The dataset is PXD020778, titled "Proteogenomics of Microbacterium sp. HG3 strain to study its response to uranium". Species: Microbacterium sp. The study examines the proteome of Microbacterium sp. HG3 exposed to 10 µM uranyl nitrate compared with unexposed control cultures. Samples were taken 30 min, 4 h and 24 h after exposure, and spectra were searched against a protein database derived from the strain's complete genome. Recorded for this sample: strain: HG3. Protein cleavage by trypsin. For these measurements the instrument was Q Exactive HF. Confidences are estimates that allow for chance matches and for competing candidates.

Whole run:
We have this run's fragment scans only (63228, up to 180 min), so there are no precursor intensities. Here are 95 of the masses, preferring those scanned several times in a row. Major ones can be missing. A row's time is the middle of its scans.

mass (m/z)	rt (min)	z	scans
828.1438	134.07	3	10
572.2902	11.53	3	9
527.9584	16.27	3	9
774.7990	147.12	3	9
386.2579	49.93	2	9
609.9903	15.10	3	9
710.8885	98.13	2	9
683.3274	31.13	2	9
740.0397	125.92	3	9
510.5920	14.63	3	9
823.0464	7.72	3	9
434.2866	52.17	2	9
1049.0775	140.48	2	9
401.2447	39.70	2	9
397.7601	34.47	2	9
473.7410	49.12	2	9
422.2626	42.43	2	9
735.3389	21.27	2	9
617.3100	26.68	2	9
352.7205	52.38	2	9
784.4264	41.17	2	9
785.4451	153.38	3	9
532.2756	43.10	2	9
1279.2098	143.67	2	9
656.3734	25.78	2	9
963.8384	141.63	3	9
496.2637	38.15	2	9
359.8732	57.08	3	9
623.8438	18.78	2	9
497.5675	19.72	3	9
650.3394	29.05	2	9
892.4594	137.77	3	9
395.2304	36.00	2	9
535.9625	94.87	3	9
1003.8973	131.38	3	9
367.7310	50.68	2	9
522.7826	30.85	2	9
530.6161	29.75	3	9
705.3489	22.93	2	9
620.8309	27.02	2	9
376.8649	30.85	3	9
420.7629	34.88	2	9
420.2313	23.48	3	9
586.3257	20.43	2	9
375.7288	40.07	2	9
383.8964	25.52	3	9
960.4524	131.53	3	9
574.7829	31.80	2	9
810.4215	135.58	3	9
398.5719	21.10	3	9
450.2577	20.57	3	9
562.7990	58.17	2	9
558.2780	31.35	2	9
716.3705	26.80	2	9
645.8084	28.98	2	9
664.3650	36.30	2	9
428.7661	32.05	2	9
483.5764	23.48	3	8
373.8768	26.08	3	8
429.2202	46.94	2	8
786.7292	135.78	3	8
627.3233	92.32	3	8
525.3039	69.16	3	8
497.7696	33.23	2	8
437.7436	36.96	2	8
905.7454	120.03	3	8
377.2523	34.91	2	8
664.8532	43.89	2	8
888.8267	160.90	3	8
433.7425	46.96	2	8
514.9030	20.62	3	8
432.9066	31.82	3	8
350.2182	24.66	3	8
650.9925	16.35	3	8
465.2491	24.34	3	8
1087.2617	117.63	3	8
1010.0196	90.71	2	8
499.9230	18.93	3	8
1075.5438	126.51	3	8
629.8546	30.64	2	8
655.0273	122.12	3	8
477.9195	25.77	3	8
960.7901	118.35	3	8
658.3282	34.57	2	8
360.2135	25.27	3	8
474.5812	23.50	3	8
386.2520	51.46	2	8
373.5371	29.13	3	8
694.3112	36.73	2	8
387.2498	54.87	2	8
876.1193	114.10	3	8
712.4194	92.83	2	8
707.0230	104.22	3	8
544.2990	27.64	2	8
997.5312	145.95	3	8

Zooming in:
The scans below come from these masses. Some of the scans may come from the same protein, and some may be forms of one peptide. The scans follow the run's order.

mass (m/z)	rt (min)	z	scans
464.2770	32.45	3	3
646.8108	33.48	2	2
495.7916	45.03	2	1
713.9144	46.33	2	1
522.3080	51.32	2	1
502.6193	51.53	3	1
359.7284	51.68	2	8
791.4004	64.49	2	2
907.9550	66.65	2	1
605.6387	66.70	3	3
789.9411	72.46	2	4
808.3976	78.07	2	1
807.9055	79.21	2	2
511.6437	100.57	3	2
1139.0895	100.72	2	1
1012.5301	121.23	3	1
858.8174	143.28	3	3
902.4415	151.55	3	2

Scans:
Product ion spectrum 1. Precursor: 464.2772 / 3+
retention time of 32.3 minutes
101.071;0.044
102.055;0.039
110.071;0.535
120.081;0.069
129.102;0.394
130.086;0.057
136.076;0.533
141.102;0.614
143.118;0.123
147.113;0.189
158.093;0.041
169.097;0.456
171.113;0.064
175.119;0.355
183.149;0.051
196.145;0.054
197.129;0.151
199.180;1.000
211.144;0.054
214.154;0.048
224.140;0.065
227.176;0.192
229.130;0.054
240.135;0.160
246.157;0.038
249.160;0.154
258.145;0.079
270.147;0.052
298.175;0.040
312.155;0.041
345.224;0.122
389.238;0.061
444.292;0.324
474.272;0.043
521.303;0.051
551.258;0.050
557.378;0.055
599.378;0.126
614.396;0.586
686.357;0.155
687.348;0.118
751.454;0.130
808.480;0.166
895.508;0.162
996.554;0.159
Peak labels: 175.119 y1 +R, 246.157 y2 +A, 345.224 y3 +V, 444.292 y4 +V, 557.378 y5 +I, 614.396 y6 +G, 751.454 y7 +H, 808.480 y8 +G, 895.508 y9 +S, 996.554 y10 +T, 227.176 b2 +LL, 474.272 b10^2, 158.093 y1-17, 229.130 y2-17, 199.180 a2, 141.102 int. PA-28, 143.118 int. GI-28, 169.097 int. PA, 171.113 int. GI, 183.149 int. LP-28, 211.144 int. LP, 270.147 int. PAT, 551.258 int. PATSGH, 110.071 H immonium
Peptide matches:
- LLPATSGHGIVVAR - 0.99

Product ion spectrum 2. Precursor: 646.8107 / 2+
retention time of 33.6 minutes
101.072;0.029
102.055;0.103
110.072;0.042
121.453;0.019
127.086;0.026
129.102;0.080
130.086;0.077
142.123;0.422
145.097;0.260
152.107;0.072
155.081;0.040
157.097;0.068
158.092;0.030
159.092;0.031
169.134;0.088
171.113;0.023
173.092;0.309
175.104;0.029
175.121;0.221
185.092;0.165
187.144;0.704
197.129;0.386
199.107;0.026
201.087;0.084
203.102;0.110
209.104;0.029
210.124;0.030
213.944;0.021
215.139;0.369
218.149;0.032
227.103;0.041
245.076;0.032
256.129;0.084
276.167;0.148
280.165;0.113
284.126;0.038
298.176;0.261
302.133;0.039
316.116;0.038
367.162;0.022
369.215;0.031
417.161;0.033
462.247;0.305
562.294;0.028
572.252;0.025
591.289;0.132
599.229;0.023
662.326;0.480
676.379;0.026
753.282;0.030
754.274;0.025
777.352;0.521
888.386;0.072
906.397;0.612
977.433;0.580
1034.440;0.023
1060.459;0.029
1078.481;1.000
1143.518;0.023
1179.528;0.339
Peak labels: 175.121 y1 +R, 276.167 y2 +T, 462.247 y3 +W, 591.289 y4 +E, 662.326 y5 +A, 777.352 y6 +D, 906.397 y7 +E, 977.433 y8 +A, 1078.481 y9 +T, 1179.528 y10 +T, 215.139 b2 +IT, 158.092 y1-17, 888.386 y7-18, 197.129 b2-18, 298.176 b3-18, 369.215 b4-18, 187.144 a2, 145.097 int. TA-28, 155.081 int. TA-18, 173.092 int. TA, 185.092 int. TT-18, 201.087 int. AE, 203.102 int. TT, 245.076 int. ED, 284.126 int. TAE-18, 302.133 int. TAE, 316.116 int. AED, 417.161 int. TAED, 102.055 E immonium, 159.092 W immonium
Peptide matches:
- ITTAEDAEWTR - 0.99

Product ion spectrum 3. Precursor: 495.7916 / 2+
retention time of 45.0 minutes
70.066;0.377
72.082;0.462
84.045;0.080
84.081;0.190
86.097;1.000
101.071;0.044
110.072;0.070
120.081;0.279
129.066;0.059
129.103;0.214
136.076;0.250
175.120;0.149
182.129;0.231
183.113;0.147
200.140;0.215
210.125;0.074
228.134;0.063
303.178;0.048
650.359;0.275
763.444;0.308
Peak labels: 175.120 y1 +R, 650.359 y6, 763.444 y7 +L, 228.134 b2 +QV, 210.125 b2-18, 101.071 a1, 200.140 a2, 129.066 int. GA, 72.082 V immonium, 84.045 Q-17 immonium, 86.097 L/I immonium, 120.081 F immonium
Peptide matches:
- QVLGATFVR - 0.90

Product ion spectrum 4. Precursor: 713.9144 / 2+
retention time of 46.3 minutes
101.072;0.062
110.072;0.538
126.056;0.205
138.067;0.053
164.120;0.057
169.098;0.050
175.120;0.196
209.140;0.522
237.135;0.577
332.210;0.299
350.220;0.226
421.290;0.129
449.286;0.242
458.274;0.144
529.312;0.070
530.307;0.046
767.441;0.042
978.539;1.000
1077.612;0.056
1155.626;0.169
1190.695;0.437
Peak labels: 175.120 y1 +R, 767.441 y7, 978.539 y9 +PN, 1077.612 y10 +V, 1190.695 y11 +L, 237.135 b2 +HV, 350.220 b3 +L, 449.286 b4 +V, 530.307 y10-18^2, 332.210 b3-18, 209.140 a2, 169.098 int. AP, 110.072 H immonium
Peptide matches:
- HVLVPNPIAPVDR - 0.85

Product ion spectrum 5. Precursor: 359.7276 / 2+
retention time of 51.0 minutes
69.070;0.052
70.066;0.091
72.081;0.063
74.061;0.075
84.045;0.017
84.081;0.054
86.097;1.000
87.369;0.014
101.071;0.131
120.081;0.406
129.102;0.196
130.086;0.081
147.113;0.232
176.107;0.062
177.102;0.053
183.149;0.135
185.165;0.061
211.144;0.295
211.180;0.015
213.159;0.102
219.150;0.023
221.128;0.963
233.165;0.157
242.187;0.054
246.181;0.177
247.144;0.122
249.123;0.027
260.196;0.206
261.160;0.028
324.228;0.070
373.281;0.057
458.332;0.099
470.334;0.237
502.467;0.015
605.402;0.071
Peak labels: none
Peptide matches: unknown

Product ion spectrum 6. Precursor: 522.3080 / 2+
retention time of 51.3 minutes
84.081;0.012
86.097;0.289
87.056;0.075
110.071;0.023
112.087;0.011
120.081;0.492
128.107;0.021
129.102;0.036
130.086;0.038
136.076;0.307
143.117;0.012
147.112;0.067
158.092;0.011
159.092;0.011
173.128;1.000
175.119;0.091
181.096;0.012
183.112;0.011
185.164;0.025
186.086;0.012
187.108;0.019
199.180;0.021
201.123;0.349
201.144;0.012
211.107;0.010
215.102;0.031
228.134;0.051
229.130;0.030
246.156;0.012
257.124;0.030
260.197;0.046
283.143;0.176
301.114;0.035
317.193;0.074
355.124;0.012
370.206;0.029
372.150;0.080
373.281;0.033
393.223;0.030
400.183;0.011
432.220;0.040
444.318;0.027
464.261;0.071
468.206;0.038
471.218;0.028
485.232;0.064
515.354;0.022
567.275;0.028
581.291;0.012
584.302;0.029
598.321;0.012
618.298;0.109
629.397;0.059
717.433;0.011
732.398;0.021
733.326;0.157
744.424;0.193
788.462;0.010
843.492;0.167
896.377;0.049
Peak labels: 147.112 y1 +K, 260.197 y2 +I, 373.281 y3 +L, 444.318 y4 +A, 515.354 y5 +A, 629.397 y6 +N, 744.424 y7 +D, 843.492 y8 +V, 201.123 b2 +SL, 129.102 y1-18, 130.086 y1-17, 183.112 b2-18, 173.128 a2, 158.092 int. NA-28, 186.086 int. NA, 187.108 int. VD-28, 215.102 int. VD, 257.124 int. NAA, 301.114 int. DNA, 370.206 int. NAAL, 372.150 int. DNAA, 400.183 int. VDNA, 84.081 K-17 immonium, 86.097 L/I immonium, 87.056 N immonium
Peptide matches:
- SLVDNAALIK - 0.99
Probable second peptide in the scan: FYDWDAAR, 2+, precursor 522.23. Ions: 175.119 y1, 246.156 y2, 317.193 y3, 432.220 y4, 618.298 y5, 733.326 y6

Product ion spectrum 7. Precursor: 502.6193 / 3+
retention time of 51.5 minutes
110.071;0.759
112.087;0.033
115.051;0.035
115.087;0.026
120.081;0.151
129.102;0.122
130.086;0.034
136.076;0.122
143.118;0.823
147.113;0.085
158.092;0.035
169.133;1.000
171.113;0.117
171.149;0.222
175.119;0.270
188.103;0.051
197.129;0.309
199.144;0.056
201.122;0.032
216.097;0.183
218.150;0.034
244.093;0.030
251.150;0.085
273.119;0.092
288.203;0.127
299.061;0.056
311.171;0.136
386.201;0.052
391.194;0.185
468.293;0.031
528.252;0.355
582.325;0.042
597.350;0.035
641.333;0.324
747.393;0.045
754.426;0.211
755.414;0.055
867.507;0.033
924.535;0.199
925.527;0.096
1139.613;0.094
Peak labels: 175.119 y1 +R, 391.194 y3 +SE, 528.252 y4 +H, 641.333 y5 +I, 754.426 y6 +I, 867.507 y7 +L, 924.535 y8 +G, 1139.613 y10 +NT, 171.113 b2 +GL, 582.325 b6, 158.092 y1-17, 143.118 a2, 169.133 int. PV-28, 188.103 int. NT-28, 197.129 int. PV, 216.097 int. NT, 251.150 int. IH, 273.119 int. NTG, 311.171 int. PVN, 386.201 int. NTGL, 110.071 H immonium, 112.087 R-17 immonium
Peptide matches:
- GLPVNTGLIIHSER - 0.99

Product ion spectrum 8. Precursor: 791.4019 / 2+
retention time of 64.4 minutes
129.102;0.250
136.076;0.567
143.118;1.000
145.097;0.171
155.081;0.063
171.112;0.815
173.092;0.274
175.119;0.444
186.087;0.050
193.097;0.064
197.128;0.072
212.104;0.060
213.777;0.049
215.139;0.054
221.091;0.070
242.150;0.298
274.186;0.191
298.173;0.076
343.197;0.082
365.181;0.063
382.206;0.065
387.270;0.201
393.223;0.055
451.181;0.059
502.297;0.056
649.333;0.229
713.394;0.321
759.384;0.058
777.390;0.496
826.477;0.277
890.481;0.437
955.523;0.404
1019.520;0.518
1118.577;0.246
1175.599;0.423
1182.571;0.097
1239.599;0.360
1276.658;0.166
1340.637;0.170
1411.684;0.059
Peak labels: 175.119 y1 +R, 274.186 y2 +V, 387.270 y3 +L, 502.297 y4 +D, 649.333 y5 +M(ox), 777.390 y6 +Q, 890.481 y7 +I, 1019.520 y8 +E, 1182.571 y9 +Y, 1239.599 y10 +G, 1340.637 y11 +T, 1411.684 y12 +A, 171.112 b2 +GI, 242.150 b3 +A, 343.197 b4 +T, 713.394 y6-64, 759.384 y6-18, 826.477 y7-64, 955.523 y8-64, 1118.577 y9-64, 1175.599 y10-64, 1276.658 y11-64, 382.206 b5-18, 143.118 a2, 145.097 int. AT-28, 155.081 int. AT-18, 173.092 int. AT, 193.097 int. GY-28, 221.091 int. GY, 451.181 int. TGYE, 136.076 Y immonium
Peptide matches:
- GIATGYEIQM(ox)DLVR - 0.99

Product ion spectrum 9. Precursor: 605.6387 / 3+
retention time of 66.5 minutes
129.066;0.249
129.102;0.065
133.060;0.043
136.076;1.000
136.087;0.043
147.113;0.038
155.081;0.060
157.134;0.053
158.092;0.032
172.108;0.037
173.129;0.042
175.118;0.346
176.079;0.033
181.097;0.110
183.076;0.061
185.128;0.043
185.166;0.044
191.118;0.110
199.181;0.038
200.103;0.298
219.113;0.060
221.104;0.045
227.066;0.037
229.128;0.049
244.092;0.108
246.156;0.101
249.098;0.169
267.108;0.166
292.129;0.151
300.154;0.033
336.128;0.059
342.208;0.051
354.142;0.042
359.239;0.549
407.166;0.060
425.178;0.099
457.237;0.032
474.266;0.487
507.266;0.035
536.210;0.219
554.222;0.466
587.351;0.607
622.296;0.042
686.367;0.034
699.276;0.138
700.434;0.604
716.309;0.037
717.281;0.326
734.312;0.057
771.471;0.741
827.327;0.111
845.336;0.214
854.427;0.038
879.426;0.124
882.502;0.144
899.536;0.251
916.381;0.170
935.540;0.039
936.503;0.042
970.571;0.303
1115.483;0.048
Peak labels: 175.118 y1 +R, 246.156 y2 +A, 359.239 y3 +L, 474.266 y4 +D, 587.351 y5 +I, 700.434 y6 +L, 771.471 y7 +A, 899.536 y8 +Q, 970.571 y9 +A, 267.108 b2 +EH, 354.142 b3 +S, 425.178 b4 +A, 554.222 b5 +E, 717.281 b6 +Y, 845.336 b7 +Q, 916.381 b8 +A, 1115.483 b10 +QA, 158.092 y1-17, 229.128 y2-17, 457.237 y4-17, 882.502 y8-17, 249.098 b2-18, 336.128 b3-18, 407.166 b4-18, 536.210 b5-18, 699.276 b6-18, 827.327 b7-18, 157.134 int. AL-28, 172.108 int. QA-28, 185.128 int. AL, 200.103 int. QA, 292.129 int. YQ, 300.154 int. DLA, 136.076 Y immonium
Peptide matches:
- EHSAEYQAQALIDLAR - 0.99

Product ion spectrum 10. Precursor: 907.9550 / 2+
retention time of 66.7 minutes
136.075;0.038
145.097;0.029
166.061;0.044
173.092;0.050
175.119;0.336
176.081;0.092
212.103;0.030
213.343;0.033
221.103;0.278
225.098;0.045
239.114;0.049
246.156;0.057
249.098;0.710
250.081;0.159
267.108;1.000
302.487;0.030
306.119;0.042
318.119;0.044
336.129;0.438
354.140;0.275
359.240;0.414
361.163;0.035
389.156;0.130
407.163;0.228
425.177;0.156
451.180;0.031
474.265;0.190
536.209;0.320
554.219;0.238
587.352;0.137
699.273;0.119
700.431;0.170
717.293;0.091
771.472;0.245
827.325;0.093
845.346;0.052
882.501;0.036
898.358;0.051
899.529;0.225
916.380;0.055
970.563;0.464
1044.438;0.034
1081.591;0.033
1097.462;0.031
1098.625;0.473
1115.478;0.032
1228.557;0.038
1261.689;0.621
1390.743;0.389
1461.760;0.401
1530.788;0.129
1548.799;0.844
Same neutral mass as scan 9, at another charge and at about the same time. The peaks in common include that scan's y2, y3, y4, y5, y6, y7, y8 and y9.
Peak labels: 175.119 y1 +R, 246.156 y2 +A, 359.240 y3 +L, 474.265 y4 +D, 587.352 y5 +I, 700.431 y6 +L, 771.472 y7 +A, 899.529 y8 +Q, 970.563 y9 +A, 1098.625 y10 +Q, 1261.689 y11 +Y, 1390.743 y12 +E, 1461.760 y13 +A, 1548.799 y14 +S, 267.108 b2 +EH, 354.140 b3 +S, 425.177 b4 +A, 554.219 b5 +E, 845.346 b7 +YQ, 916.380 b8 +A, 1044.438 b9 +Q, 1115.478 b10 +A, 1228.557 b11 +L, 882.501 y8-17, 1081.591 y10-17, 1530.788 y14-18, 249.098 b2-18, 336.129 b3-18, 407.163 b4-18, 536.209 b5-18, 699.273 b6-18, 827.325 b7-18, 1097.462 b10-18, 239.114 a2, 225.098 int. HS, 451.180 int. SAEY, 136.075 Y immonium
Peptide matches:
- EHSAEYQAQALIDLAR - 0.99

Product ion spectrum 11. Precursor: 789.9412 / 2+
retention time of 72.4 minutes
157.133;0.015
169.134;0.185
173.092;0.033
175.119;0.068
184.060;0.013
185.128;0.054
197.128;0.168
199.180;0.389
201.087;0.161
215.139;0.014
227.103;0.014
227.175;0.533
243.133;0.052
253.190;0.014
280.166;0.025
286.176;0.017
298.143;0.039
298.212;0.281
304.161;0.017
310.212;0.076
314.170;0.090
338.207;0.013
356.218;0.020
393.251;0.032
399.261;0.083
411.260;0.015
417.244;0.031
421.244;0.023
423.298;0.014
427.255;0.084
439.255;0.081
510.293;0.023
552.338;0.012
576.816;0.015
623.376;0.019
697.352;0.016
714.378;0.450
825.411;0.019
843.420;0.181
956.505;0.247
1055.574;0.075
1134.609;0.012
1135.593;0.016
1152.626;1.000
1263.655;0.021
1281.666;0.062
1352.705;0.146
Peak labels: 175.119 y1 +R, 304.161 y2 +E, 417.244 y3 +I, 714.378 y6 +PAE, 843.420 y7 +E, 956.505 y8 +L, 1055.574 y9 +V, 1152.626 y10 +P, 576.816 y10^2, 1281.666 y11 +E, 1352.705 y12 +A, 227.175 b2 +LL, 298.212 b3 +A, 427.255 b4 +E, 623.376 b6 +PV, 697.352 y6-17, 825.411 y7-18, 1134.609 y10-18, 1135.593 y10-17, 1263.655 y11-18, 199.180 a2, 399.261 a4, 157.133 int. LA-28, 169.134 int. PV-28, 173.092 int. AE-28, 185.128 int. LA, 197.128 int. PV, 201.087 int. AE, 215.139 int. LE-28, 227.103 int. EP, 243.133 int. LE, 310.212 int. PVL, 314.170 int. LAE, 439.255 int. EPVL
Peptide matches:
- LLAEPVLEPAEIER - 0.99

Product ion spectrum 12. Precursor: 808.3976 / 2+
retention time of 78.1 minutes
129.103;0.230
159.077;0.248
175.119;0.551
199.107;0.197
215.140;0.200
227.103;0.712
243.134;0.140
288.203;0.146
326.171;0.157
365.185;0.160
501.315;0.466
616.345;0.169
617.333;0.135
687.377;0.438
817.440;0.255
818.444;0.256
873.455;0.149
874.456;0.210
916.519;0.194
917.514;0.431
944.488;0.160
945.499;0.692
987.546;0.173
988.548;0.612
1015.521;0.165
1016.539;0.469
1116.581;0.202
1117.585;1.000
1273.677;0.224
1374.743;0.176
Peak labels: 175.119 y1 +R, 501.315 y5, 616.345 y6 +N(deam), 687.377 y7 +A, 873.455 y8 +W, 944.488 y9 +A, 1015.521 y10 +A
Peptide matches:
- TSPEWAAWAN(deam)GVAVR - 0.98

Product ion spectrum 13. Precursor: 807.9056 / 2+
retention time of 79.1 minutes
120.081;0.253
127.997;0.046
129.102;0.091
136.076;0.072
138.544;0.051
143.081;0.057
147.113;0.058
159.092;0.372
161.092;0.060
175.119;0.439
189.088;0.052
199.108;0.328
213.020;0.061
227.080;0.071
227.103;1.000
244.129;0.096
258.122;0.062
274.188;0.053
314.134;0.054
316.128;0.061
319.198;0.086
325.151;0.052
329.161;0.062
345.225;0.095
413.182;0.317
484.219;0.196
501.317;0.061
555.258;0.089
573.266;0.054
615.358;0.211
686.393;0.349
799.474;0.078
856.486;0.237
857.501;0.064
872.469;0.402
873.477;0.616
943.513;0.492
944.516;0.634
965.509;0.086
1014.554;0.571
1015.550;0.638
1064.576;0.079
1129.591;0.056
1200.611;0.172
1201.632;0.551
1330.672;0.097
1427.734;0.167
Compared with scan 12, this peptide measures about 0.98 Da lighter. Shared peaks include scan 12's y1 and y5. Moved by the same mass: scan 12's y6 to 615.358, y7 to 686.393, y8 to 872.469, y9 to 943.513, y10 to 1014.554.
Peak labels: 175.119 y1 +R, 274.188 y2 +V, 345.225 y3 +A, 501.317 y5 +GV, 615.358 y6 +N, 686.393 y7 +A, 872.469 y8 +W, 943.513 y9 +A, 1014.554 y10 +A, 1200.611 y11 +W, 189.088 b2 +TS, 161.092 a2, 314.134 int. SPE, 329.161 int. WAA, 413.182 int. PEW, 484.219 int. PEWA, 555.258 int. PEWAA, 159.092 W immonium, 1015.550 y10 M+1
Peptide matches:
- TSPEWAAWANGVAVR - 0.99

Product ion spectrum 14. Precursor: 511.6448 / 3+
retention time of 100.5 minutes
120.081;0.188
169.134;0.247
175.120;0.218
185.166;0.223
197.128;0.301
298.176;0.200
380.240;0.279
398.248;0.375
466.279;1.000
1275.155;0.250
Peak labels: 175.120 y1 +R, 466.279 y4 +PPP, 298.176 b3-18, 169.134 int. VP-28, 197.128 int. VP
Peptide matches:
- TTLIQALAGVVPPPR - 0.60

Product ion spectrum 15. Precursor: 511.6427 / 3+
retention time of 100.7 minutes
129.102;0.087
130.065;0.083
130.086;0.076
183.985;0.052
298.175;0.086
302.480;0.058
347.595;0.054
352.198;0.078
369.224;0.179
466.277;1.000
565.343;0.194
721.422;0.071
Peak labels: 369.224 y3 +PPR, 466.277 y4 +P, 565.343 y5 +V, 721.422 y7 +GV, 352.198 y3-17, 298.175 b3-18
Peptide matches:
- TTLIQALAGVVPPPR - 0.90

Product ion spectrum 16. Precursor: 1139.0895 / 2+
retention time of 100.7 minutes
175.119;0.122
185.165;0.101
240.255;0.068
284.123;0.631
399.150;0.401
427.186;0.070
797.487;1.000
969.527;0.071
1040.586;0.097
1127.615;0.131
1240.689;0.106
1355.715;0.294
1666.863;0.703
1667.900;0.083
Peak labels: 175.119 y1 +R, 797.487 y7, 969.527 y9 +GD, 1127.615 y11 +SA, 1240.689 y12 +L, 1355.715 y13 +D, 1666.863 y16 +PDV, 185.165 a2, 284.123 int. DPA, 399.150 int. DPAD
Peptide matches:
- IVDPADPDVDLSAGDPGELLLR - 0.90

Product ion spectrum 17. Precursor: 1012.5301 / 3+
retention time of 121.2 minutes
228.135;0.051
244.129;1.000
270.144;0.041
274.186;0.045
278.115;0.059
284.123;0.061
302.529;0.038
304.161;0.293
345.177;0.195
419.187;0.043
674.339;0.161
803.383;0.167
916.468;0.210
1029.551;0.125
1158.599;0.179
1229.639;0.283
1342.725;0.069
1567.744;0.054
Peak labels: 304.161 y2 +ER, 419.187 y3 +D, 674.339 y6 +ALA, 803.383 y7 +E, 916.468 y8 +L, 1029.551 y9 +L, 1158.599 y10 +E, 1229.639 y11 +A, 1342.725 y12 +I, 244.129 int. AAT, 284.123 int. PGE
Peptide matches:
- VGPGESAATLRVDSPQQIAELLEALADER - 0.90

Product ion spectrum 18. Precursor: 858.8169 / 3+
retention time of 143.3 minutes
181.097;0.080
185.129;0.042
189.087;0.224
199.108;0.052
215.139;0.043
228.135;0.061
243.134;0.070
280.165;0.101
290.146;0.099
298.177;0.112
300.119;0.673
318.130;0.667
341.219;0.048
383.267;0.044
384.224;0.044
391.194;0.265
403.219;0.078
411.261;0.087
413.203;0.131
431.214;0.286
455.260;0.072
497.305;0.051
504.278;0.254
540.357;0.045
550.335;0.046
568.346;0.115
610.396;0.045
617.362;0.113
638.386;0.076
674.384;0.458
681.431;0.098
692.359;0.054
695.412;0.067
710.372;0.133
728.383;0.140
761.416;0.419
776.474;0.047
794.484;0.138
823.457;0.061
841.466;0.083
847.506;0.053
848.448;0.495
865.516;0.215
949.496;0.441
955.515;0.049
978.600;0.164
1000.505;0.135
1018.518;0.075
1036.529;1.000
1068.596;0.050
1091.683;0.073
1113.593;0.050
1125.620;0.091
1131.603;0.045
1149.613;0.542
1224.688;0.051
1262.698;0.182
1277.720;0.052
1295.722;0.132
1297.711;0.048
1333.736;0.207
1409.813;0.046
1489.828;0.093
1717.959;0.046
Peak labels: none
Peptide matches: unknown

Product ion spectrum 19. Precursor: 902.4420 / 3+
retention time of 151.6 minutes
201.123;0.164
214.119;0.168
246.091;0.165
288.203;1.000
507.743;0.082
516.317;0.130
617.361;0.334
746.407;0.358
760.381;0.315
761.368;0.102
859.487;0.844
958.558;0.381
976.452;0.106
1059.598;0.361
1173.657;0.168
Peak labels: 288.203 y2 +LR, 516.317 y4 +LD, 617.361 y5 +T, 746.407 y6 +E, 859.487 y7 +L, 958.558 y8 +V, 1059.598 y9 +T, 1173.657 y10 +N, 214.119 b2 +VN, 201.123 int. TV
Peptide matches:
- VNSGYDYDTFAADLNTVLETLDLR - 0.90

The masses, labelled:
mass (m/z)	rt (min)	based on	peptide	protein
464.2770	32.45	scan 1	LLPATSGHGIVVAR	-
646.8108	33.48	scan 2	ITTAEDAEWTR	2-methylcitrate dehydratase (A0AAJ5VAD7)
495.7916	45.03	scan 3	QVLGATFVR	-
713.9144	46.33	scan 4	HVLVPNPIAPVDR	-
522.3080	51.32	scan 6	SLVDNAALIK	-
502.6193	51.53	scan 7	GLPVNTGLIIHSER	ATP-binding protein (A0A4Y4B527)
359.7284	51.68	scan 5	unassigned	-
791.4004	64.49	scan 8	GIATGYEIQM(ox)DLVR	2-methylcitrate dehydratase (A0AAJ5VAD7)
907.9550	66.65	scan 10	EHSAEYQAQALIDLAR	2-methylcitrate dehydratase (A0AAJ5VAD7)
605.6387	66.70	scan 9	EHSAEYQAQALIDLAR	2-methylcitrate dehydratase (A0AAJ5VAD7)
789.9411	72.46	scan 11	LLAEPVLEPAEIER	2-methylcitrate dehydratase (A0AAJ5VAD7)
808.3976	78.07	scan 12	TSPEWAAWAN(deam)GVAVR	2-methylcitrate dehydratase (A0AAJ5VAD7)
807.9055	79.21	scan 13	TSPEWAAWANGVAVR	2-methylcitrate dehydratase (A0AAJ5VAD7)
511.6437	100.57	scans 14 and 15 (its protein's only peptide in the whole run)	TTLIQALAGVVPPPR	Energy-coupling factor transporter ATPase (A0ACD4B7W5) (rests on one peptide)
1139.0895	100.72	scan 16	IVDPADPDVDLSAGDPGELLLR	-
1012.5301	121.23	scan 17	VGPGESAATLRVDSPQQIAELLEALADER	-
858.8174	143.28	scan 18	unassigned	-
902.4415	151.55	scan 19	VNSGYDYDTFAADLNTVLETLDLR	-

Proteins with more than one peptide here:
- Scans 2, 8, 9, 10, 11, 12 and 13: 5 peptides of 2-methylcitrate dehydratase (PWF71_15145, A0AAJ5VAD7, Microbacterium maritypicum). These scans cover residues 94-108, 148-161, 289-304, 393-403 and 457-470 of its 508 residues.